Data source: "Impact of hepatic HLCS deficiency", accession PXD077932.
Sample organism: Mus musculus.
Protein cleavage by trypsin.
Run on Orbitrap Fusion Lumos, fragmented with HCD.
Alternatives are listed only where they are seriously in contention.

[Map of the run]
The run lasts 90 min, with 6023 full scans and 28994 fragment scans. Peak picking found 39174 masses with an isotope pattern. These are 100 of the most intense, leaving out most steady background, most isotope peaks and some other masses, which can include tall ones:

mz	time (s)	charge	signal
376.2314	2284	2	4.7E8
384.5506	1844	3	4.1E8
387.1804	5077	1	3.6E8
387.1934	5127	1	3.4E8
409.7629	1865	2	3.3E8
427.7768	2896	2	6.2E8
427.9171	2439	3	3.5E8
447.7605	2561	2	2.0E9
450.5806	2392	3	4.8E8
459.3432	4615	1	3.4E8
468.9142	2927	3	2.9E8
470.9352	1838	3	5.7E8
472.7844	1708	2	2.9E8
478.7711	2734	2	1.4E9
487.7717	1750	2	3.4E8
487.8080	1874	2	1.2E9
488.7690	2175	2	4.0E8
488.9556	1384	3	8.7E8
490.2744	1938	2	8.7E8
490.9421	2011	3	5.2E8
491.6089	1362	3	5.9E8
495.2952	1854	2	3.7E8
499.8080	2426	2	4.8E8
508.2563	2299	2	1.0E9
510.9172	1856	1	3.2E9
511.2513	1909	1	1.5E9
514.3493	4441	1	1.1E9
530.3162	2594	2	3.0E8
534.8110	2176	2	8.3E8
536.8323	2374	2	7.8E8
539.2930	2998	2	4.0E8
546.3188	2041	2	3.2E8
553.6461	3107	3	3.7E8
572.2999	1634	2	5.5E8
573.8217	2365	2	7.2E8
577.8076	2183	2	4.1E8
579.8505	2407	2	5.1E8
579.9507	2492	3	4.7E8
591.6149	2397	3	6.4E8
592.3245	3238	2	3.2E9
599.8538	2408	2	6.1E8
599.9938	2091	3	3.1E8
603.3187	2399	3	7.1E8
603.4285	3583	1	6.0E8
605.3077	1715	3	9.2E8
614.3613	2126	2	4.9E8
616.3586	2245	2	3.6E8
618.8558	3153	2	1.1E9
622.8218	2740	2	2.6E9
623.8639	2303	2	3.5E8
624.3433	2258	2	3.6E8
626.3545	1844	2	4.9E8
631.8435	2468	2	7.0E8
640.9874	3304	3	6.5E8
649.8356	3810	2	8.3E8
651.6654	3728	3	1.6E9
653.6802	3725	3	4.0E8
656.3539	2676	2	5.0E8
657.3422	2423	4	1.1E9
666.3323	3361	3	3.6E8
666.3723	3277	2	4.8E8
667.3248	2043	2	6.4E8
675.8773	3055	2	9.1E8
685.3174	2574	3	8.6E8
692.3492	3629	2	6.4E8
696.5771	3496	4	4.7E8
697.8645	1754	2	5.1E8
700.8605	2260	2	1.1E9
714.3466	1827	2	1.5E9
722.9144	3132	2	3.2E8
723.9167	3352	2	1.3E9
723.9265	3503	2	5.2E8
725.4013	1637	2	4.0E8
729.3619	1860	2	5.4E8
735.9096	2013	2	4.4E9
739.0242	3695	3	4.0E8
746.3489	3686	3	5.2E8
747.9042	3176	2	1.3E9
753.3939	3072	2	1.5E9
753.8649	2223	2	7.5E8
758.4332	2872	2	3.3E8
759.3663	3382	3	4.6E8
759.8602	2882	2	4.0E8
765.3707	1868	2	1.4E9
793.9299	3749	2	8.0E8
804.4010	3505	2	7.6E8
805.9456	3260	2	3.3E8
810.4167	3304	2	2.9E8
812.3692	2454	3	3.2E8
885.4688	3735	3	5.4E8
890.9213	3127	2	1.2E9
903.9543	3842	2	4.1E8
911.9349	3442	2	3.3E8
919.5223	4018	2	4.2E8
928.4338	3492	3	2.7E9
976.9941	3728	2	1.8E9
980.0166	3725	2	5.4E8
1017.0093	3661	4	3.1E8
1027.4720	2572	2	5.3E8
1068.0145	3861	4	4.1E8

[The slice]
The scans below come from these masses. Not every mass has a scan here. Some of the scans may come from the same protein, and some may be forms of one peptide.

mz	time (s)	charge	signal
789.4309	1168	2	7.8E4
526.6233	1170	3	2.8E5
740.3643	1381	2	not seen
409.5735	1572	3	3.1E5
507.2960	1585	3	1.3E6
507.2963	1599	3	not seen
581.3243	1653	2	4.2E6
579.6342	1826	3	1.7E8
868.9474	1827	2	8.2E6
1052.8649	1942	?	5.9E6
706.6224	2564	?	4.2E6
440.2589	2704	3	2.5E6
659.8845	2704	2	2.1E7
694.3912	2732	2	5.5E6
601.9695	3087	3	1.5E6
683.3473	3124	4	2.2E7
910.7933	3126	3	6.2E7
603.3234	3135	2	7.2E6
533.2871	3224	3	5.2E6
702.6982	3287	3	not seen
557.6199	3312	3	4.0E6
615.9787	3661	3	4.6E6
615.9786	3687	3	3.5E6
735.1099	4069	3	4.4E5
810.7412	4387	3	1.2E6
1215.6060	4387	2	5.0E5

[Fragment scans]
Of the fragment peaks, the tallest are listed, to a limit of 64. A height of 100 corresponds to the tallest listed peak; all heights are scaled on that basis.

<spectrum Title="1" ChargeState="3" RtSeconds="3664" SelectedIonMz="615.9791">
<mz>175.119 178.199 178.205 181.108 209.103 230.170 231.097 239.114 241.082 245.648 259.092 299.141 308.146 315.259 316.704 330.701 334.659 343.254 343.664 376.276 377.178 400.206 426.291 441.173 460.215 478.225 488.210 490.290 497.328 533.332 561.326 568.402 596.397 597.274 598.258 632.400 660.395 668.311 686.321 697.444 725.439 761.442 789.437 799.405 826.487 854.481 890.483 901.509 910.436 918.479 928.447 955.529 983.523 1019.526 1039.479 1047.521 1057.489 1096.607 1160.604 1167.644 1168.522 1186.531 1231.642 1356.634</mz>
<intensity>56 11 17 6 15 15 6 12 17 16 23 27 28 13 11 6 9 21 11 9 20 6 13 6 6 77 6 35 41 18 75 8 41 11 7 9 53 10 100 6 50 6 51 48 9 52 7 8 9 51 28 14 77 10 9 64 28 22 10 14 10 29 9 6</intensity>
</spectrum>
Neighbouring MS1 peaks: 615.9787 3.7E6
Peptide call: (tmt)-LM(ox)AVEEELAHTSDR
How sure: almost certain
Source protein: Small leucine-rich protein 1 (Smlr1, J3QMJ4)
Peaks accounted for:
* 175.119 = y1+
* 377.178 = y3+
* 478.225 = y4+
* 308.146 = y5++
* 686.321 = y6+
* 343.664 = y6++
* 799.405 = y7+
* 400.206 = y7++
* 928.447 = y8+
* 1057.489 = y9+
* 1186.531 = y10+
* 1356.634 = y12+
* 343.254 = b1+
* 490.290 = b2+
* 561.326 = b3+
* 660.395 = b4+
* 789.437 = b5+
* 918.479 = b6+
* 1047.521 = b7+
* 1160.604 = b8+
* 1231.642 = b9+
* 460.215 = y4-H2O+
* 597.274 = y5-H2O+
* 598.258 = y5-NH3+
* 299.141 = y5-H2O++
* 668.311 = y6-H2O+
* 334.659 = y6-H2O++
* 910.436 = y8-H2O+
* 1039.479 = y9-H2O+
* 1168.522 = y10-H2O+
* 426.291 = b2-CH4SO+
* 497.328 = b3-CH4SO+
* 596.397 = b4-CH4SO+
* 725.439 = b5-CH4SO+
* 854.481 = b6-CH4SO+
* 983.523 = b7-CH4SO+
* 1096.607 = b8-CH4SO+
* 1167.644 = b9-CH4SO+
* 315.259 = a1+
* 533.332 = a3+
* 632.400 = a4+
* 761.442 = a5+
* 890.483 = a6+
* 1019.526 = a7+
* 181.108 = int(AH-CO)
* 209.103 = int(AH)
* 231.097 = int(EE-CO)
* 239.114 = int(HT)
* 241.082 = int(EE-H2O)
* 259.092 = int(EE)
* 441.173 = int(HTSD)
* 230.170 = intact tag

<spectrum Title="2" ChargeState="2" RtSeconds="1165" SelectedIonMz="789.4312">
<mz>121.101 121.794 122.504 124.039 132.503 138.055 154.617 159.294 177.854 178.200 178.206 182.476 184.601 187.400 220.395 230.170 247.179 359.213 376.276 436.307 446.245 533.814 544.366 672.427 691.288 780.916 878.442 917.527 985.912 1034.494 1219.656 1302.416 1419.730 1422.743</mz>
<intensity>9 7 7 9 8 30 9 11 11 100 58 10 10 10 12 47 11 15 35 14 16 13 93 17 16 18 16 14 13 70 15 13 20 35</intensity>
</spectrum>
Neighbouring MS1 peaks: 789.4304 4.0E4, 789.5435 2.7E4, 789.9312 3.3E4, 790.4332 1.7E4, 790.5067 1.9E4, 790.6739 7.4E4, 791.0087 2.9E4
Peptide call: (tmt)-ESSQSSAQPAK(tmt)
How sure: almost certain
Source protein: DNA/RNA-binding protein KIN17 (Kin, Q8K339)
Peaks accounted for:
* 376.276 = y1+
* 544.366 = y3+
* 672.427 = y4+
* 917.527 = y7+
* 1219.656 = y10+
* 359.213 = b1+
* 446.245 = b2+
* 1034.494 = b8+
* 780.916 = prec-NH3++
* 230.170 = intact tag

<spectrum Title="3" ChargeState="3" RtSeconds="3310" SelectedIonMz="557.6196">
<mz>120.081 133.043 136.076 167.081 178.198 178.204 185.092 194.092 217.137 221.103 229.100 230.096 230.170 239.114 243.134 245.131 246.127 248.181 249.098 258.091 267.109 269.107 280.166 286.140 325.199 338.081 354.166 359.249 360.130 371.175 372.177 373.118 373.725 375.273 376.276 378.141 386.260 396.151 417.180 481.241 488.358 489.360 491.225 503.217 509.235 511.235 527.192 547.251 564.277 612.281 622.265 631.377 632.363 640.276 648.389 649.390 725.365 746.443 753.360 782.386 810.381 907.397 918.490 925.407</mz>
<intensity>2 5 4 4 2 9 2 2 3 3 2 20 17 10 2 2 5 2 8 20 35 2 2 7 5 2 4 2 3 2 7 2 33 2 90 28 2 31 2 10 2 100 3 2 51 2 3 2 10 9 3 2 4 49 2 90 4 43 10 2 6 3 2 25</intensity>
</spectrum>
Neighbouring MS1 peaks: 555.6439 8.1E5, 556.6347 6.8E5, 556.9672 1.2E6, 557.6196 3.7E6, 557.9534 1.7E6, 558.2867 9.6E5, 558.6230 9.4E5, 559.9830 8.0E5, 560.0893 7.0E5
Peptide call: HEELMLGDPC(cam)LK(tmt)
How sure: almost certain
Source protein: Bifunctional glutamate/proline--tRNA ligase (Eprs1, Q8CGC7)
Peaks accounted for:
* 376.276 = y1+
* 489.360 = y2+
* 649.390 = y3+
* 325.199 = y3++
* 746.443 = y4+
* 373.725 = y4++
* 918.490 = y6+
* 267.109 = b2+
* 396.151 = b3+
* 509.235 = b4+
* 640.276 = b5+
* 753.360 = b6+
* 810.381 = b7+
* 925.407 = b8+
* 359.249 = y1-NH3+
* 631.377 = y3-H2O+
* 632.363 = y3-NH3+
* 249.098 = b2-H2O+
* 378.141 = b3-H2O+
* 491.225 = b4-H2O+
* 622.265 = b5-H2O+
* 907.397 = b8-H2O+
* 239.114 = a2+
* 481.241 = a4+
* 612.281 = a5+
* 725.365 = a6+
* 782.386 = a7+
* 217.137 = int(LM-CO)
* 230.096 = int(PC(cam)-CO)
* 243.134 = int(EL)
* 245.131 = int(LM)
* 258.091 = int(PC(cam))
* 286.140 = int(LGD)
* 354.166 = int(EEL-H2O)
* 371.175 = int(PC(cam)L)
* 372.177 = int(EEL)
* 373.118 = int(DPC(cam))
* 417.180 = int(MLGD)
* 503.217 = int(EELM)
* 133.043 = C(cam) immonium
* 230.170 = intact tag

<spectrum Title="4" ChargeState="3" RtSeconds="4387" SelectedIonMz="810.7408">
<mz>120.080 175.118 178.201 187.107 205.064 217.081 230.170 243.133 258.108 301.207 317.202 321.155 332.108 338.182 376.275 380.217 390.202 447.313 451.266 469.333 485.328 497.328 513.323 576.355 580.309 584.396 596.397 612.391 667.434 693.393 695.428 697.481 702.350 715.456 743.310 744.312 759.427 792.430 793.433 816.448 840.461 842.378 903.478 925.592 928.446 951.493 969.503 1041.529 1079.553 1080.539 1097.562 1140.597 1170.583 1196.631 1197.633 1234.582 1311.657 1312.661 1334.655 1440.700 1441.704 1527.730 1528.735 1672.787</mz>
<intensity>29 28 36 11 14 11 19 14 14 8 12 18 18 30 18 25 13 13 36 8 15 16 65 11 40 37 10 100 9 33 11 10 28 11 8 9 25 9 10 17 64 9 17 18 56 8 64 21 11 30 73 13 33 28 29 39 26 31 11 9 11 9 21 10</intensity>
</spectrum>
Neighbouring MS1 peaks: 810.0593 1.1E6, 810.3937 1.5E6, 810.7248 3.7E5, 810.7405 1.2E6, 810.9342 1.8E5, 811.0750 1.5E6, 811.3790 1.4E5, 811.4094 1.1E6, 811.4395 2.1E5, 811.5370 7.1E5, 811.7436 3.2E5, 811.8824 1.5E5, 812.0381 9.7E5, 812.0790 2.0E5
Peptide call: (tmt)-AP(ox)VVM(ox)GSSEDVQEFLEIYR
How sure: more likely than not
Source protein: Fructose-1,6-bisphosphatase 1 (Fbp1, Q9QXD6), if the peptide is right
Peaks accounted for:
* 175.118 = y1+
* 338.182 = y2+
* 451.266 = y3+
* 580.309 = y4+
* 693.393 = y5+
* 840.461 = y6+
* 969.503 = y7+
* 1097.562 = y8+
* 1196.631 = y9+
* 1311.657 = y10+
* 1440.700 = y11+
* 1527.730 = y12+
* 301.207 = b1+
* 513.323 = b3+
* 612.391 = b4+
* 759.427 = b5+
* 816.448 = b6+
* 903.478 = b7+
* 1234.582 = b10+
* 321.155 = y2-NH3+
* 951.493 = y7-H2O+
* 1079.553 = y8-H2O+
* 1080.539 = y8-NH3+
* 695.428 = b5-CH4SO+
* 1170.583 = b10-CH4SO+
* 485.328 = a3+
* 584.396 = a4+
* 205.064 = int(M(ox)G)
* 217.081 = int(SE)
* 243.133 = int(LE)
* 258.108 = int(QE)
* 332.108 = int(SED)
* 390.202 = int(EFL)
* 120.080 = F immonium
* 230.170 = intact tag
* 1197.633 = y9+ isotope
* 1312.661 = y10+ isotope
* 1441.704 = y11+ isotope

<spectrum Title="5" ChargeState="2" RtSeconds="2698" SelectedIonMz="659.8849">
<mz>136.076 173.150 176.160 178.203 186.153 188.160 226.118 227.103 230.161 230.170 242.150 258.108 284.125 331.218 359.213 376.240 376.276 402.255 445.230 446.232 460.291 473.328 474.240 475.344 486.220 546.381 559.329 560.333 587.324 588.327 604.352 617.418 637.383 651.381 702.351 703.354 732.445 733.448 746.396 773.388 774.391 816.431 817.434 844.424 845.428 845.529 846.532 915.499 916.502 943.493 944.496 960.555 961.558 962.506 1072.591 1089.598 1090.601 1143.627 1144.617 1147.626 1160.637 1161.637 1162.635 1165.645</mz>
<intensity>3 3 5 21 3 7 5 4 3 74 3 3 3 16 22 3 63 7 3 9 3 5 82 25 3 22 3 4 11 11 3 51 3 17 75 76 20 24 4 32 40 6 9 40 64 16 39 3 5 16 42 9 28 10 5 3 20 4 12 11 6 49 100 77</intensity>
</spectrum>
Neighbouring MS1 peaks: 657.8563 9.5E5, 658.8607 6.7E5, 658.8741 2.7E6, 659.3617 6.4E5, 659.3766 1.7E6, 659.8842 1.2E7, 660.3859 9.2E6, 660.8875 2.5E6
Peptide call: (tmt)-EDIDAAVK(tmt)
How sure: almost certain
Source protein: Bifunctional glutamate/proline--tRNA ligase (Eprs1, Q8CGC7)
Peaks accounted for:
* 376.276 = y1+
* 475.344 = y2+
* 546.381 = y3+
* 617.418 = y4+
* 732.445 = y5+
* 845.529 = y6+
* 960.555 = y7+
* 359.213 = b1+
* 474.240 = b2+
* 587.324 = b3+
* 702.351 = b4+
* 773.388 = b5+
* 844.424 = b6+
* 943.493 = b7+
* 331.218 = a1+
* 559.329 = a3+
* 816.431 = a6+
* 915.499 = a7+
* 242.150 = int(AAV)
* 258.108 = int(DAA)
* 230.170 = intact tag

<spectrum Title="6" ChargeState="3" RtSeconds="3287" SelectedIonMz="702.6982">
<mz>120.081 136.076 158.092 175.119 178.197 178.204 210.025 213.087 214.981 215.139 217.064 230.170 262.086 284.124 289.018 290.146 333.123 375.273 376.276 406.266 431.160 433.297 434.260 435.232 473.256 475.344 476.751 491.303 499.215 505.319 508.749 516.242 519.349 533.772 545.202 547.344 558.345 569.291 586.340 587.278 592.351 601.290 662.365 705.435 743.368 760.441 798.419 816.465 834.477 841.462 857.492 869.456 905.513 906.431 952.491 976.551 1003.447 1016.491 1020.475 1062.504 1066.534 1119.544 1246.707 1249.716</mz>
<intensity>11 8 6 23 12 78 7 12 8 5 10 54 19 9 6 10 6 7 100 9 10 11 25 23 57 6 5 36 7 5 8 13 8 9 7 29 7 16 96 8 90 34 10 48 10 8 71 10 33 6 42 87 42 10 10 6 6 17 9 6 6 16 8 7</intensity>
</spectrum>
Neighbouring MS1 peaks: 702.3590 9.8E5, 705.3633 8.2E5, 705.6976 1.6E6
Peptide call: (tmt)-QDLPN(deam)AM(ox)NAAEITDK(tmt)
How sure: almost certain
Source protein: ADP-ribosylation factor 1 (Arf1, P84078) (or a close relative)
Peaks accounted for:
* 376.276 = y1+
* 491.303 = y2+
* 592.351 = y3+
* 705.435 = y4+
* 834.477 = y5+
* 905.513 = y6+
* 976.551 = y7+
* 473.256 = b2+
* 586.340 = b3+
* 798.419 = b5+
* 869.456 = b6+
* 1016.491 = b7+
* 816.465 = y5-H2O+
* 952.491 = b7-CH4SO+
* 1066.534 = b8-CH4SO+
* 558.345 = a3+
* 841.462 = a6+
* 213.087 = int(PN(deam))
* 215.139 = int(IT)
* 262.086 = int(M(ox)N)
* 284.124 = int(PN(deam)A)
* 333.123 = int(AM(ox)N)
* 431.160 = int(PN(deam)AM(ox))
* 545.202 = int(PN(deam)AM(ox)N)
* 230.170 = intact tag

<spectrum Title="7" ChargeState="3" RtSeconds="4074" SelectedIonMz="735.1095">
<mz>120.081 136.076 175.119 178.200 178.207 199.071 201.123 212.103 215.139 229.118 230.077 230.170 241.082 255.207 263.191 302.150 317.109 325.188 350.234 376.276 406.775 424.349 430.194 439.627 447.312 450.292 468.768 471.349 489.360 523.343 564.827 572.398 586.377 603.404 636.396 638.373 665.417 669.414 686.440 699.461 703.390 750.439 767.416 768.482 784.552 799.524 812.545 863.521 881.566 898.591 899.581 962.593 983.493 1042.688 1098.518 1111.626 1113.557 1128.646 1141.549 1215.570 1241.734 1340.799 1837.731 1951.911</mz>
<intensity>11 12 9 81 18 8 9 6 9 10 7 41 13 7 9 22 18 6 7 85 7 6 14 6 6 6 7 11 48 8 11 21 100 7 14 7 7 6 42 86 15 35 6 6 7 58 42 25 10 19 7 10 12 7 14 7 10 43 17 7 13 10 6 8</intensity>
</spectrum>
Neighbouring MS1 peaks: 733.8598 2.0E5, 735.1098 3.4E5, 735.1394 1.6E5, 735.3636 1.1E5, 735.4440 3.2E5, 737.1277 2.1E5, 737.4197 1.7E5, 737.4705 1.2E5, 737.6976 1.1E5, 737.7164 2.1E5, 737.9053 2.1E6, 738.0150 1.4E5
Peptide call: K(tmt)LDILSNDLVINM(ox)LK(tmt)
How sure: highly likely
Source protein: Fructose-1,6-bisphosphatase 1 (Fbp1, Q9QXD6)
Peaks accounted for:
* 376.276 = y1+
* 489.360 = y2+
* 636.396 = y3+
* 750.439 = y4+
* 863.521 = y5+
* 962.593 = y6+
* 471.349 = b2+
* 586.377 = b3+
* 699.461 = b4+
* 350.234 = b4++
* 812.545 = b5+
* 406.775 = b5++
* 899.581 = b6+
* 450.292 = b6++
* 1128.646 = b8+
* 564.827 = b8++
* 1241.734 = b9+
* 1340.799 = b10+
* 572.398 = y3-CH4SO+
* 686.440 = y4-CH4SO+
* 799.524 = y5-CH4SO+
* 898.591 = y6-CH4SO+
* 881.566 = b6-H2O+
* 1111.626 = b8-NH3+
* 784.552 = a5+
* 201.123 = int(LS)
* 229.118 = int(LD)
* 230.077 = int(ND)
* 317.109 = int(SND)
* 430.194 = int(LSND)
* 230.170 = intact tag

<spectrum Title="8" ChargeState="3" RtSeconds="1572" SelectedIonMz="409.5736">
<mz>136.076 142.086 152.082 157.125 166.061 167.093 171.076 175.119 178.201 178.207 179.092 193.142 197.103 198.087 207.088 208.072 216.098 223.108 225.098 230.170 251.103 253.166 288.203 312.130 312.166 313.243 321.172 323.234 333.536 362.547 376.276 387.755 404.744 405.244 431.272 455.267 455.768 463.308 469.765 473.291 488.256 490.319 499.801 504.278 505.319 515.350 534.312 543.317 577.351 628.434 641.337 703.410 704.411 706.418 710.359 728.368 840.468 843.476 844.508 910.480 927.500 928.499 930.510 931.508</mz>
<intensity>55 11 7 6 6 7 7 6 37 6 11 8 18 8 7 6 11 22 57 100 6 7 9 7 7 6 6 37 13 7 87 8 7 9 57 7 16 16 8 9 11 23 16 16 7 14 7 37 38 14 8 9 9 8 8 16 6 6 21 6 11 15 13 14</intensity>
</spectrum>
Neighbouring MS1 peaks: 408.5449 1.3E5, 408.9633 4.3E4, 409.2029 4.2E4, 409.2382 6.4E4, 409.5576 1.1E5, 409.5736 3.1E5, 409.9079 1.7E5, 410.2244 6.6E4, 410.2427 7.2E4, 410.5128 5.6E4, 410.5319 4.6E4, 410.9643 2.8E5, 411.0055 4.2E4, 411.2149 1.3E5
Peptide call: (ac)-VSHSELRK(tmt)
How sure: almost certain
Source protein: Phosphoserine phosphatase (Psph, Q99LS3)
Peaks accounted for:
* 376.276 = y1+
* 323.234 = y3++
* 387.755 = y4++
* 431.272 = y5++
* 499.801 = y6++
* 333.536 = y6+++
* 543.317 = y7++
* 362.547 = y7+++
* 142.086 = b1+
* 515.350 = y2-NH3+
* 628.434 = y3-NH3+
* 844.508 = y5-NH3+
* 534.312 = y7-H2O++
* 312.130 = int(SHS)
* 230.170 = intact tag

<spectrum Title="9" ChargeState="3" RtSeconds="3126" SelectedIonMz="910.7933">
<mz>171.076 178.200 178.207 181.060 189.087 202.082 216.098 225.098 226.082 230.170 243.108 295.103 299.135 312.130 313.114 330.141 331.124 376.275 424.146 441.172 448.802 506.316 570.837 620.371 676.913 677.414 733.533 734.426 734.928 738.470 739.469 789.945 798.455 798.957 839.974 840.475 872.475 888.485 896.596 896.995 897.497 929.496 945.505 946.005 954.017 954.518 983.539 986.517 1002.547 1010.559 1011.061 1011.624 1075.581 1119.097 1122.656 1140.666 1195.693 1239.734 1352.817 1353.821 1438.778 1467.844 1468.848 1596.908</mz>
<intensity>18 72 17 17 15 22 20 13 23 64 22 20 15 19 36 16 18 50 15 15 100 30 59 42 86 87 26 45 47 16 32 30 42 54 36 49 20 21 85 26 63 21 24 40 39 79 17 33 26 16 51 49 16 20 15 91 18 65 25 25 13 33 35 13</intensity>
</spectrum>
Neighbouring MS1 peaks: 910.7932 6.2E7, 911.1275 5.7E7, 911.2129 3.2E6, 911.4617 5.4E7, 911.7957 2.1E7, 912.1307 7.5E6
Peptide call: TSQNSELNNM(ox)QDLVEDYK(tmt)K(tmt)
How sure: almost certain
Source protein: Keratin, type II cytoskeletal 2 epidermal (KRT2, P35908, Homo sapiens) (or a close relative), a common contaminant
Peaks accounted for:
* 376.275 = y1+
* 733.533 = y2+
* 896.596 = y3+
* 448.802 = y3++
* 1011.624 = y4+
* 506.316 = y4++
* 1140.666 = y5+
* 570.837 = y5++
* 1239.734 = y6+
* 620.371 = y6++
* 1352.817 = y7+
* 676.913 = y7++
* 1467.844 = y8+
* 734.426 = y8++
* 798.455 = y9++
* 189.087 = b2+
* 1122.656 = y5-H2O+
* 789.945 = y9-NH3++
* 171.076 = b2-H2O+
* 299.135 = b3-H2O+
* 202.082 = int(NS)
* 216.098 = int(SQ)
* 243.108 = int(QN)
* 312.130 = int(SQN-H2O)
* 313.114 = int(NSE-H2O)
* 330.141 = int(SQN)
* 331.124 = int(NSE)
* 230.170 = intact tag
* 677.414 = y7++ isotope
* 734.928 = y8++ isotope
* 798.957 = y9++ isotope
* 1353.821 = y7+ isotope
* 1468.848 = y8+ isotope

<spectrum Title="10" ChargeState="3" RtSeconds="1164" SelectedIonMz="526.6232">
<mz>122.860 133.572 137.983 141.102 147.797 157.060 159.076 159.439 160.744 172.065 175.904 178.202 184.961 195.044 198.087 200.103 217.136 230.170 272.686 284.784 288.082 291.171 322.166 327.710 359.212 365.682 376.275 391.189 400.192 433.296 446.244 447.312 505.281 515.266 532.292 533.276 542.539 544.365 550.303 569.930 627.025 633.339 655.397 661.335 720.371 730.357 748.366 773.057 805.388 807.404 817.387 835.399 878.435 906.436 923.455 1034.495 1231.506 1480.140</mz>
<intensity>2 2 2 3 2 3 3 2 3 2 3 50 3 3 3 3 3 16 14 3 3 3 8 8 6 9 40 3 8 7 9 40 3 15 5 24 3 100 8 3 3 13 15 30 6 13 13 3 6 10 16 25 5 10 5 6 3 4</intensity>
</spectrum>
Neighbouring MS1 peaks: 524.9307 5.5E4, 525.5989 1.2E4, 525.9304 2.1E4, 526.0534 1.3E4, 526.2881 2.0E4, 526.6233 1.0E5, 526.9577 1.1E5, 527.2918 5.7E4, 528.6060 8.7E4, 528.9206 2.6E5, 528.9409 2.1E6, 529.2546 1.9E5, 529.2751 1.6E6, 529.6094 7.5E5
Same neutral mass as scan 2, in a different charge state and at about the same time. Recurring here: that scan's b1+, b2+, b8+, y1+ and y3+.
Peptide call: (tmt)-ESSQSSAQPAK(tmt)
How sure: almost certain
Source protein: DNA/RNA-binding protein KIN17 (Kin, Q8K339)
Peaks accounted for:
* 376.275 = y1+
* 447.312 = y2+
* 544.365 = y3+
* 272.686 = y3++
* 359.212 = b1+
* 446.244 = b2+
* 533.276 = b3+
* 661.335 = b4+
* 748.366 = b5+
* 835.399 = b6+
* 906.436 = b7+
* 1034.495 = b8+
* 655.397 = y4-NH3+
* 515.266 = b3-H2O+
* 730.357 = b5-H2O+
* 817.387 = b6-H2O+
* 505.281 = a3+
* 633.339 = a4+
* 720.371 = a5+
* 807.404 = a6+
* 878.435 = a7+
* 159.076 = int(SA)
* 200.103 = int(AQ)
* 230.170 = intact tag

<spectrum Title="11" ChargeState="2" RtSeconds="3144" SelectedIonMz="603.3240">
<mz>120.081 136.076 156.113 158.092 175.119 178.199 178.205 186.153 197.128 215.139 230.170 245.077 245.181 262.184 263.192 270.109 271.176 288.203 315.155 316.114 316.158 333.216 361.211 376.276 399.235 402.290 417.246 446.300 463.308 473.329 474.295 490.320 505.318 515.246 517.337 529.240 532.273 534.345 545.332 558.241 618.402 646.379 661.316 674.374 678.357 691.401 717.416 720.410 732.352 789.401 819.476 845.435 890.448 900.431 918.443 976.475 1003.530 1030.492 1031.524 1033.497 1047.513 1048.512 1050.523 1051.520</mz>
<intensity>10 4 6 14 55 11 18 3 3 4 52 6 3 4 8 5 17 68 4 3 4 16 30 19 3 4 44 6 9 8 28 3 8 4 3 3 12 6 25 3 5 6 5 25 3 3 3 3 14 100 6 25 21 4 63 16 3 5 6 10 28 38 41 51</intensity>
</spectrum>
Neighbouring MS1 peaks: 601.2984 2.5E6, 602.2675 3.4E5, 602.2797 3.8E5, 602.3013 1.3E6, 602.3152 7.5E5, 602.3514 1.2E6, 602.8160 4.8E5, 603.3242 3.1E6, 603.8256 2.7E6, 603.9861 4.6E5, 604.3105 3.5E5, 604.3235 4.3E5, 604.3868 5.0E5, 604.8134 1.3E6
Peptide call: (tmt)-MLAEDELR
How sure: almost certain
Source protein: ADP-ribosylation factor 1 (Arf1, P84078) (or a close relative)
Peaks accounted for:
* 175.119 = y1+
* 288.203 = y2+
* 417.246 = y3+
* 532.273 = y4+
* 661.316 = y5+
* 732.352 = y6+
* 845.435 = y7+
* 361.211 = b1+
* 474.295 = b2+
* 545.332 = b3+
* 674.374 = b4+
* 789.401 = b5+
* 918.443 = b6+
* 1031.524 = b7+
* 158.092 = y1-NH3+
* 271.176 = y2-NH3+
* 399.235 = y3-H2O+
* 515.246 = y4-NH3+
* 900.431 = b6-H2O+
* 333.216 = a1+
* 446.300 = a2+
* 517.337 = a3+
* 646.379 = a4+
* 890.448 = a6+
* 1003.530 = a7+
* 245.077 = int(ED)
* 316.114 = int(AED)
* 230.170 = intact tag

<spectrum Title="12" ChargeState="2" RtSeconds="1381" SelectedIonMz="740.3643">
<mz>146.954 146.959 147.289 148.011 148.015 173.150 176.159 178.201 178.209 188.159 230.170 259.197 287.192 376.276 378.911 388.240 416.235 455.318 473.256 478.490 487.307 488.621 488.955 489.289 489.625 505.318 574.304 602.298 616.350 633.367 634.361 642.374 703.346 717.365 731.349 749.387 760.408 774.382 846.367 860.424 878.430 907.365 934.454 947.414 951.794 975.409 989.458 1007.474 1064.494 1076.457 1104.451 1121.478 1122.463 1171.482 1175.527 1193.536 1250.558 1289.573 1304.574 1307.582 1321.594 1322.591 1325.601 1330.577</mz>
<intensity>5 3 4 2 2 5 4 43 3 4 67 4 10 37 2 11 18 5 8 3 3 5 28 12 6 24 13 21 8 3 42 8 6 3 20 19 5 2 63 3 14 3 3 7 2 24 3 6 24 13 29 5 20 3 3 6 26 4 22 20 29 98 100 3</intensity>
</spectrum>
Peptide call: (tmt)-GEGEEDEEK(tmt)
How sure: almost certain
Source protein: Ras and Rab interactor 3 (Rin3, P59729)
Peaks accounted for:
* 376.276 = y1+
* 505.318 = y2+
* 634.361 = y3+
* 749.387 = y4+
* 878.430 = y5+
* 1007.474 = y6+
* 1064.494 = y7+
* 1193.536 = y8+
* 287.192 = b1+
* 416.235 = b2+
* 473.256 = b3+
* 602.298 = b4+
* 846.367 = b6+
* 975.409 = b7+
* 1104.451 = b8+
* 487.307 = y2-H2O+
* 616.350 = y3-H2O+
* 860.424 = y5-H2O+
* 989.458 = y6-H2O+
* 1175.527 = y8-H2O+
* 259.197 = a1+
* 388.240 = a2+
* 574.304 = a4+
* 947.414 = a7+
* 1076.457 = a8+
* 230.170 = intact tag

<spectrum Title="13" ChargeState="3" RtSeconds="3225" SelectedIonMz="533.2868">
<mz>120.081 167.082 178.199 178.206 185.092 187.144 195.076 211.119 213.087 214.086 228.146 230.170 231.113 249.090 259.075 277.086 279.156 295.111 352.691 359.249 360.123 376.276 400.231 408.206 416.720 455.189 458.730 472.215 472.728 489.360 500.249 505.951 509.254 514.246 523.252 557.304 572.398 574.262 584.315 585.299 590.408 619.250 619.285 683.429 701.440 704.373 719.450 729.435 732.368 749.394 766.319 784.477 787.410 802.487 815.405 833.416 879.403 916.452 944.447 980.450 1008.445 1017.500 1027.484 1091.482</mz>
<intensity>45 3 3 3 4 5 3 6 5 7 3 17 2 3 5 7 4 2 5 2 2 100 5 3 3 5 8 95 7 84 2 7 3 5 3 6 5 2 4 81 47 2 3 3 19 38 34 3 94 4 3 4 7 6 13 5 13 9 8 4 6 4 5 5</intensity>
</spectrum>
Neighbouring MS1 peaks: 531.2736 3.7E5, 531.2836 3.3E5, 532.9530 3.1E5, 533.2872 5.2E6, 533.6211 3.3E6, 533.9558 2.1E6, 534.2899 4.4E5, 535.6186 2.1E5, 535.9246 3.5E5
Peptide call: (ac)-VNLEPM(ox)HTEIK(tmt)
How sure: less likely
Source protein: POU domain, class 2, transcription factor 3 (Pou2f3, P31362), if the peptide is right
Peaks accounted for:
* 376.276 = y1+
* 489.360 = y2+
* 719.450 = y4+
* 879.403 = b7+
* 980.450 = b8+
* 359.249 = y1-NH3+
* 701.440 = y4-H2O+
* 815.405 = b7-CH4SO+
* 916.452 = b8-CH4SO+
* 1091.482 = b9-H2O+
* 230.170 = intact tag

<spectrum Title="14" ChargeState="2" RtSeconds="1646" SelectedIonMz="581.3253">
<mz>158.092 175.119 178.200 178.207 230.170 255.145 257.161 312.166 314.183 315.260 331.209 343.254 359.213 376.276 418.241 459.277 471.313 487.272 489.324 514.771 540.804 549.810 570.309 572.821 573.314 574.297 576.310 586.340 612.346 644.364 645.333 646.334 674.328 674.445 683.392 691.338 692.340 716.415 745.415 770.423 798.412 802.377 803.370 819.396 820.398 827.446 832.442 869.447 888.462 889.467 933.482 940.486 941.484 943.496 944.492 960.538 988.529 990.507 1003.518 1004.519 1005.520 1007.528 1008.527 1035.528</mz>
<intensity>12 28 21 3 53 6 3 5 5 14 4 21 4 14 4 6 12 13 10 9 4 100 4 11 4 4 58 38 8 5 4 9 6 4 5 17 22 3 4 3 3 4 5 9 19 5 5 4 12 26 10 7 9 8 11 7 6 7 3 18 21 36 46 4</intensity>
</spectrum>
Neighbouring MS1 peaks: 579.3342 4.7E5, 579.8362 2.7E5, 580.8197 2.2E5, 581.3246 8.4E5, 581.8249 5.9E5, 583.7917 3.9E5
Peptide call: (tmt)-ASALGSDGVR
How sure: about even
Source protein: Isoform 3 of Unconventional myosin-Ic (Myo1c, Q9WTI7-3), if the peptide is right
Peaks accounted for:
* 175.119 = y1+
* 331.209 = y3+
* 459.277 = b3+
* 716.415 = b6+
* 888.462 = b8+
* 158.092 = y1-NH3+
* 257.161 = y2-NH3+
* 314.183 = y3-NH3+
* 230.170 = intact tag

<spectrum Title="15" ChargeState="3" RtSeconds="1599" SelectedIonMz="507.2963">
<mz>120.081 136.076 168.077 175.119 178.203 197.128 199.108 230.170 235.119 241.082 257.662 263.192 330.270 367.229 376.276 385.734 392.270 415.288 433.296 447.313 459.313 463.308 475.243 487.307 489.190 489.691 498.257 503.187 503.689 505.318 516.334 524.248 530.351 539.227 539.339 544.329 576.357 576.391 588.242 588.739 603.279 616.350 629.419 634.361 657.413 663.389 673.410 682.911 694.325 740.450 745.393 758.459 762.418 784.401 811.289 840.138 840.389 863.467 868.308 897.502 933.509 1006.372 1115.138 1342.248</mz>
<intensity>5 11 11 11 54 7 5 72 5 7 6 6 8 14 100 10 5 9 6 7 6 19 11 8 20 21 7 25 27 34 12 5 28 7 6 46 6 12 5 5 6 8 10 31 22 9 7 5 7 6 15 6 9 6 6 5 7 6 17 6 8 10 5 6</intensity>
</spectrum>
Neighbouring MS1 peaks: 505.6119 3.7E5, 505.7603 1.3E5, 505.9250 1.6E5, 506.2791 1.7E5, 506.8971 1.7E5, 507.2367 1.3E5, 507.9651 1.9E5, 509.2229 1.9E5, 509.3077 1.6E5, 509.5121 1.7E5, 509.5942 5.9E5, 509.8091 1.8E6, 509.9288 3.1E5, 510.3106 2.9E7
Peptide call: K(tmt)GELTQEEK(tmt)
How sure: more likely than not
Lower-ranked matches: (tmt)-KGELTQEEK(tmt) [less likely]
Source protein: Ankyrin repeat and MYND domain-containing protein 2 (Ankmy2, Q3TPE9)
Peaks accounted for (best match):
* 376.276 = y1+
* 505.318 = y2+
* 634.361 = y3+
* 762.418 = y4+
* 863.467 = y5+
* 415.288 = b2+
* 544.329 = b3+
* 657.413 = b4+
* 758.459 = b5+
* 487.307 = y2-H2O+
* 616.350 = y3-H2O+
* 745.393 = y4-NH3+
* 740.450 = b5-H2O+
* 330.270 = a1+
* 516.334 = a3+
* 629.419 = a4+
* 230.170 = intact tag

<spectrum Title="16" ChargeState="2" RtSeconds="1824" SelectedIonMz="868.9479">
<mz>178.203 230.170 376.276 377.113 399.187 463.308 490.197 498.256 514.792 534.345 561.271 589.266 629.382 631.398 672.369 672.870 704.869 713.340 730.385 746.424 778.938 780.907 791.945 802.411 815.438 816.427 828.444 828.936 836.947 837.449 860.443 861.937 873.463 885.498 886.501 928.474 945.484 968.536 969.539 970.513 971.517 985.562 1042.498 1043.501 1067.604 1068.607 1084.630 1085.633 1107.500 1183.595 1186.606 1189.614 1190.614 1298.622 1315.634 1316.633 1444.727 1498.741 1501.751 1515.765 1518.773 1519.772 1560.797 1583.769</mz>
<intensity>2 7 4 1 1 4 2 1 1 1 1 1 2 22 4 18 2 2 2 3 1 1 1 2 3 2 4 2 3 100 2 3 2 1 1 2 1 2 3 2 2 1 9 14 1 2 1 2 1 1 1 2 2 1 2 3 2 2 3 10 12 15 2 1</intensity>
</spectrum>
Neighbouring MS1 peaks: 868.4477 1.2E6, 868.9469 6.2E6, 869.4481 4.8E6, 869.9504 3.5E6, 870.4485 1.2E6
Peptide call: LTDC(cam)VVM(ox)RDPASK(tmt)
How sure: highly likely
Source protein: Heterogeneous nuclear ribonucleoproteins A2/B1 (Hnrnpa2b1, O88569)
Peaks accounted for:
* 376.276 = y1+
* 463.308 = y2+
* 534.345 = y3+
* 631.398 = y4+
* 746.424 = y5+
* 490.197 = b4+
* 589.266 = b5+
* 885.498 = y6-NH3+
* 985.562 = y7-CH4SO+
* 1084.630 = y8-CH4SO+
* 1042.498 = b9-CH4SO+
* 561.271 = a5+
* 836.947 = prec-CH4SO++
* 230.170 = intact tag
* 886.501 = y6-NH3+ isotope

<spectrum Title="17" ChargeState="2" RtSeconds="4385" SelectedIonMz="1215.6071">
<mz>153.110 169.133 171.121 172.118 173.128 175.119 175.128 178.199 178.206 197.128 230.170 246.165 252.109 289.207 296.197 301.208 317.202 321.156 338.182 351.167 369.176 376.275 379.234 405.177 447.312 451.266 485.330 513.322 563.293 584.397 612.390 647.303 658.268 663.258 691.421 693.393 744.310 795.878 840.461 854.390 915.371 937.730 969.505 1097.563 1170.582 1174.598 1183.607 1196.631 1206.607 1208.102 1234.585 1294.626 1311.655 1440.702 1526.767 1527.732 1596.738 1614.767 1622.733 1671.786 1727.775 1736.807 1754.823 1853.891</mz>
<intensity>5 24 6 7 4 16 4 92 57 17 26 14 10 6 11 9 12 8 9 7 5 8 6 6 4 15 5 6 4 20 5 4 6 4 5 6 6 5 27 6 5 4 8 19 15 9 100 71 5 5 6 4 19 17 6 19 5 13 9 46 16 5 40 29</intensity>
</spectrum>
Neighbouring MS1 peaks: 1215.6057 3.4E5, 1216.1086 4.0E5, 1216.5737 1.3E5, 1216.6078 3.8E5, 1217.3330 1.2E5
Peptide call: (tmt)-AP(ox)VVM(ox)GSSEDVQEFLEIYR
How sure: more likely than not
Source protein: Fructose-1,6-bisphosphatase 1 (Fbp1, Q9QXD6), if the peptide is right
Peaks accounted for:
* 175.119 = y1+
* 338.182 = y2+
* 451.266 = y3+
* 693.393 = y5+
* 840.461 = y6+
* 969.505 = y7+
* 1097.563 = y8+
* 1196.631 = y9+
* 1311.655 = y10+
* 1440.702 = y11+
* 1527.732 = y12+
* 1614.767 = y13+
* 1671.786 = y14+
* 301.208 = b1+
* 513.322 = b3+
* 612.390 = b4+
* 1234.585 = b10+
* 321.156 = y2-NH3+
* 1294.626 = y10-NH3+
* 1754.823 = y15-CH4SO+
* 1853.891 = y16-CH4SO+
* 1170.582 = b10-CH4SO+
* 485.330 = a3+
* 584.397 = a4+
* 1183.607 = prec-CH4SO++
* 1206.607 = prec-H2O++
* 405.177 = int(QEF)
* 230.170 = intact tag

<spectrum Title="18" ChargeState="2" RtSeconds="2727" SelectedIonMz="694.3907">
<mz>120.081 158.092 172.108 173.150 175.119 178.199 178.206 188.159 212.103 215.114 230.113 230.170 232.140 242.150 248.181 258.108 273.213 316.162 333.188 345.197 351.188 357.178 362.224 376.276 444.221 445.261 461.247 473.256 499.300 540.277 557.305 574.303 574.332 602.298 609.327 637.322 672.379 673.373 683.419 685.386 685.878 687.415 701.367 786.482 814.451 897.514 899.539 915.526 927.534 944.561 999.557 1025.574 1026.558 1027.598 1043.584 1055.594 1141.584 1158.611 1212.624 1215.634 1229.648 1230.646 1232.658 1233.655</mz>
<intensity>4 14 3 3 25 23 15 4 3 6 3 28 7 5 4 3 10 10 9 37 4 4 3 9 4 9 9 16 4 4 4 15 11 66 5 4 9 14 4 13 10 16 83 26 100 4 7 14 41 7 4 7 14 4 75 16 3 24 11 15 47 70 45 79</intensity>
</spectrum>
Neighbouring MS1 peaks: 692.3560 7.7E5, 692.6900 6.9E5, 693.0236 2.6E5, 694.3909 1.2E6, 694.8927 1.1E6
Peptide call: (tmt)-DQEVLLQTGR
How sure: almost certain
Source protein: Rap1 GTPase-GDP dissociation stimulator 1 (Rap1gds1, E9Q912)
Peaks accounted for:
* 175.119 = y1+
* 232.140 = y2+
* 333.188 = y3+
* 461.247 = y4+
* 574.332 = y5+
* 687.415 = y6+
* 786.482 = y7+
* 915.526 = y8+
* 1043.584 = y9+
* 345.197 = b1+
* 473.256 = b2+
* 602.298 = b3+
* 701.367 = b4+
* 814.451 = b5+
* 927.534 = b6+
* 1055.594 = b7+
* 158.092 = y1-NH3+
* 215.114 = y2-NH3+
* 316.162 = y3-NH3+
* 444.221 = y4-NH3+
* 557.305 = y5-NH3+
* 897.514 = y8-H2O+
* 1025.574 = y9-H2O+
* 1026.558 = y9-NH3+
* 445.261 = a2+
* 574.303 = a3+
* 673.373 = a4+
* 899.539 = a6+
* 1027.598 = a7+
* 685.386 = prec-H2O++
* 685.878 = prec-NH3++
* 212.103 = int(QT-H2O)
* 230.113 = int(QT)
* 242.150 = int(LQ)
* 258.108 = int(QE)
* 357.178 = int(QEV)
* 230.170 = intact tag

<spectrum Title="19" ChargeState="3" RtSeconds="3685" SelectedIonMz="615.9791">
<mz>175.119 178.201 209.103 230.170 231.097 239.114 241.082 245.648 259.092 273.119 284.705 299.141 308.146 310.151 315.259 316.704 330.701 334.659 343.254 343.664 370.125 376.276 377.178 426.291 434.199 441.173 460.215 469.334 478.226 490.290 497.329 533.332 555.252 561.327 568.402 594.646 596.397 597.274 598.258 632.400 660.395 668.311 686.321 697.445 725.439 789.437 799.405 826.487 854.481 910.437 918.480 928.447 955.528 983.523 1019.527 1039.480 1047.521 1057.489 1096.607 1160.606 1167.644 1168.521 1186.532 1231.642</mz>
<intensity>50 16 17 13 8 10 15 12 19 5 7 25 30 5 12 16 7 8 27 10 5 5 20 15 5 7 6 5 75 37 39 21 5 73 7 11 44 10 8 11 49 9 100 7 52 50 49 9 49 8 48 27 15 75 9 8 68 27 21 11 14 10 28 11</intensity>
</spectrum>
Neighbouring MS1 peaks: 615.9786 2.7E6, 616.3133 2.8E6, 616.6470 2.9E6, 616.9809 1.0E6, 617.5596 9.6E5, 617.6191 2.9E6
The same precursor as scan 1 and at about the same time. Shared peaks include scan 1's y4+, y5++, y6+, y6++, y7+, y8+, y9+ and y10+.
Peptide call: (tmt)-LM(ox)AVEEELAHTSDR
How sure: almost certain
Source protein: Small leucine-rich protein 1 (Smlr1, J3QMJ4)
Peaks accounted for:
* 175.119 = y1+
* 377.178 = y3+
* 478.226 = y4+
* 308.146 = y5++
* 686.321 = y6+
* 343.664 = y6++
* 799.405 = y7+
* 928.447 = y8+
* 1057.489 = y9+
* 1186.532 = y10+
* 343.254 = b1+
* 490.290 = b2+
* 561.327 = b3+
* 660.395 = b4+
* 789.437 = b5+
* 918.480 = b6+
* 1047.521 = b7+
* 1160.606 = b8+
* 1231.642 = b9+
* 273.119 = y2-NH3+
* 460.215 = y4-H2O+
* 597.274 = y5-H2O+
* 598.258 = y5-NH3+
* 299.141 = y5-H2O++
* 668.311 = y6-H2O+
* 334.659 = y6-H2O++
* 910.437 = y8-H2O+
* 1039.480 = y9-H2O+
* 1168.521 = y10-H2O+
* 426.291 = b2-CH4SO+
* 497.329 = b3-CH4SO+
* 596.397 = b4-CH4SO+
* 725.439 = b5-CH4SO+
* 854.481 = b6-CH4SO+
* 983.523 = b7-CH4SO+
* 1096.607 = b8-CH4SO+
* 1167.644 = b9-CH4SO+
* 315.259 = a1+
* 533.332 = a3+
* 632.400 = a4+
* 1019.527 = a7+
* 594.646 = prec-CH4SO+++
* 209.103 = int(AH)
* 231.097 = int(EE-CO)
* 239.114 = int(HT)
* 241.082 = int(EE-H2O)
* 259.092 = int(EE)
* 310.151 = int(AHT)
* 441.173 = int(HTSD)
* 230.170 = intact tag

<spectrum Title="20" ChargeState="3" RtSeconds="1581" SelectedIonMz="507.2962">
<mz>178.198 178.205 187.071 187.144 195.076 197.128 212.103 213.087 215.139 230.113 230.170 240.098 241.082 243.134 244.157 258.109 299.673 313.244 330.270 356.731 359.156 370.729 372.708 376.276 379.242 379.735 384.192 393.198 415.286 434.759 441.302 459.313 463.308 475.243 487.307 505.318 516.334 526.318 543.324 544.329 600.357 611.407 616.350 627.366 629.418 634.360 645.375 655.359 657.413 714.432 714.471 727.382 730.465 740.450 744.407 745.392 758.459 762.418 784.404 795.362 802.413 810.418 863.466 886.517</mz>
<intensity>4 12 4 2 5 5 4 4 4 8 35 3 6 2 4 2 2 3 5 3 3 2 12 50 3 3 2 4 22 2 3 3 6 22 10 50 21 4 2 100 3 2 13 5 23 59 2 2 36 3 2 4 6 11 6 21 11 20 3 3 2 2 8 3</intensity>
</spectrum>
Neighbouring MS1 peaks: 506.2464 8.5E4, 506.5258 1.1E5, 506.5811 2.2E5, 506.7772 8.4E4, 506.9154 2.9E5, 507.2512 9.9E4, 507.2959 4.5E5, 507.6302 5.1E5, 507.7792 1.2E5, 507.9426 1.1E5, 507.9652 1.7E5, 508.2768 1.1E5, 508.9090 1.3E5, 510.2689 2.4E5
Peptide call: K(tmt)GELTQEEK(tmt)
How sure: almost certain
Source protein: Ankyrin repeat and MYND domain-containing protein 2 (Ankmy2, Q3TPE9)
Peaks accounted for:
* 376.276 = y1+
* 505.318 = y2+
* 634.360 = y3+
* 762.418 = y4+
* 863.466 = y5+
* 415.286 = b2+
* 544.329 = b3+
* 657.413 = b4+
* 758.459 = b5+
* 379.735 = b5++
* 886.517 = b6+
* 487.307 = y2-H2O+
* 244.157 = y2-H2O++
* 616.350 = y3-H2O+
* 744.407 = y4-H2O+
* 745.392 = y4-NH3+
* 372.708 = y4-H2O++
* 526.318 = b3-H2O+
* 740.450 = b5-H2O+
* 370.729 = b5-H2O++
* 434.759 = b6-H2O++
* 330.270 = a1+
* 516.334 = a3+
* 629.418 = a4+
* 730.465 = a5+
* 187.071 = int(GE)
* 187.144 = int(LT-CO)
* 197.128 = int(LT-H2O)
* 212.103 = int(TQ-H2O)
* 215.139 = int(LT)
* 230.113 = int(TQ)
* 240.098 = int(QE-H2O)
* 243.134 = int(EL)
* 258.109 = int(QE)
* 359.156 = int(TQE)
* 230.170 = intact tag

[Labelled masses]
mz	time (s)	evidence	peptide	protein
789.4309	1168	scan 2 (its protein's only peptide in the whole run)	(tmt)-ESSQSSAQPAK(tmt)	Kin (rests on one peptide)
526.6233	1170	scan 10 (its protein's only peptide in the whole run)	(tmt)-ESSQSSAQPAK(tmt)	Kin (rests on one peptide)
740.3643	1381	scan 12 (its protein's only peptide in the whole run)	(tmt)-GEGEEDEEK(tmt)	Rin3 (rests on one peptide)
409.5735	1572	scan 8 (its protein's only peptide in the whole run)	(ac)-VSHSELRK(tmt)	Psph (rests on one peptide)
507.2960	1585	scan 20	K(tmt)GELTQEEK(tmt)	Ankmy2
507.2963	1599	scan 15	K(tmt)GELTQEEK(tmt) (site uncertain)	Ankmy2
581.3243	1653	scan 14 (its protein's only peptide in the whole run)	(tmt)-ASALGSDGVR (uncertain)	Myo1c, if the peptide is right (rests on one peptide)
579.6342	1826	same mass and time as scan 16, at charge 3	LTDC(cam)VVM(ox)RDPASK(tmt)	Hnrnpa2b1
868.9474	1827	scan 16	LTDC(cam)VVM(ox)RDPASK(tmt)	Hnrnpa2b1
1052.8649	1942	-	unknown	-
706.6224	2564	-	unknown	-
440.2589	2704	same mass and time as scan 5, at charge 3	(tmt)-EDIDAAVK(tmt)	Eprs1
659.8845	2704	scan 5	(tmt)-EDIDAAVK(tmt)	Eprs1
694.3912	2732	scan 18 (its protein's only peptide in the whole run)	(tmt)-DQEVLLQTGR	Rap1gds1 (rests on one peptide)
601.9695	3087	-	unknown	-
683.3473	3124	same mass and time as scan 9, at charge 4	TSQNSELNNM(ox)QDLVEDYK(tmt)K(tmt)	KRT2 of Homo sapiens (or a close relative), a contaminant
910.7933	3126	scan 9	TSQNSELNNM(ox)QDLVEDYK(tmt)K(tmt)	KRT2 of Homo sapiens (or a close relative), a contaminant
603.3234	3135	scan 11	(tmt)-MLAEDELR	Arf1 (or a close relative)
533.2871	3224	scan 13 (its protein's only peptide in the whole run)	(ac)-VNLEPM(ox)HTEIK(tmt) (only a guess)	Pou2f3, if the peptide is right (rests on one peptide)
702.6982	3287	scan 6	(tmt)-QDLPN(deam)AM(ox)NAAEITDK(tmt)	Arf1 (or a close relative)
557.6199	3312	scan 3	HEELMLGDPC(cam)LK(tmt)	Eprs1
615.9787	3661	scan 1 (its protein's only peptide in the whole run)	(tmt)-LM(ox)AVEEELAHTSDR	Smlr1 (rests on one peptide)
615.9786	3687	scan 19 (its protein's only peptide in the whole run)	(tmt)-LM(ox)AVEEELAHTSDR	Smlr1 (rests on one peptide)
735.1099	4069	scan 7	K(tmt)LDILSNDLVINM(ox)LK(tmt)	Fbp1
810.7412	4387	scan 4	(tmt)-AP(ox)VVM(ox)GSSEDVQEFLEIYR (uncertain)	Fbp1, if the peptide is right
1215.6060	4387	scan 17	(tmt)-AP(ox)VVM(ox)GSSEDVQEFLEIYR (uncertain)	Fbp1, if the peptide is right

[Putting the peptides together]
- Scans 3 and 5: 2 peptides of Bifunctional glutamate/proline--tRNA ligase (Eprs1, Q8CGC7). These scans cover residues 651-662 and 775-782 of its 1512 residues.
- Scans 6 and 11: 2 peptides of ADP-ribosylation factor 1 (Arf1, P84078). These scans cover residues 110-117 and 128-142 of its 181 residues. Each could also come from a close relative.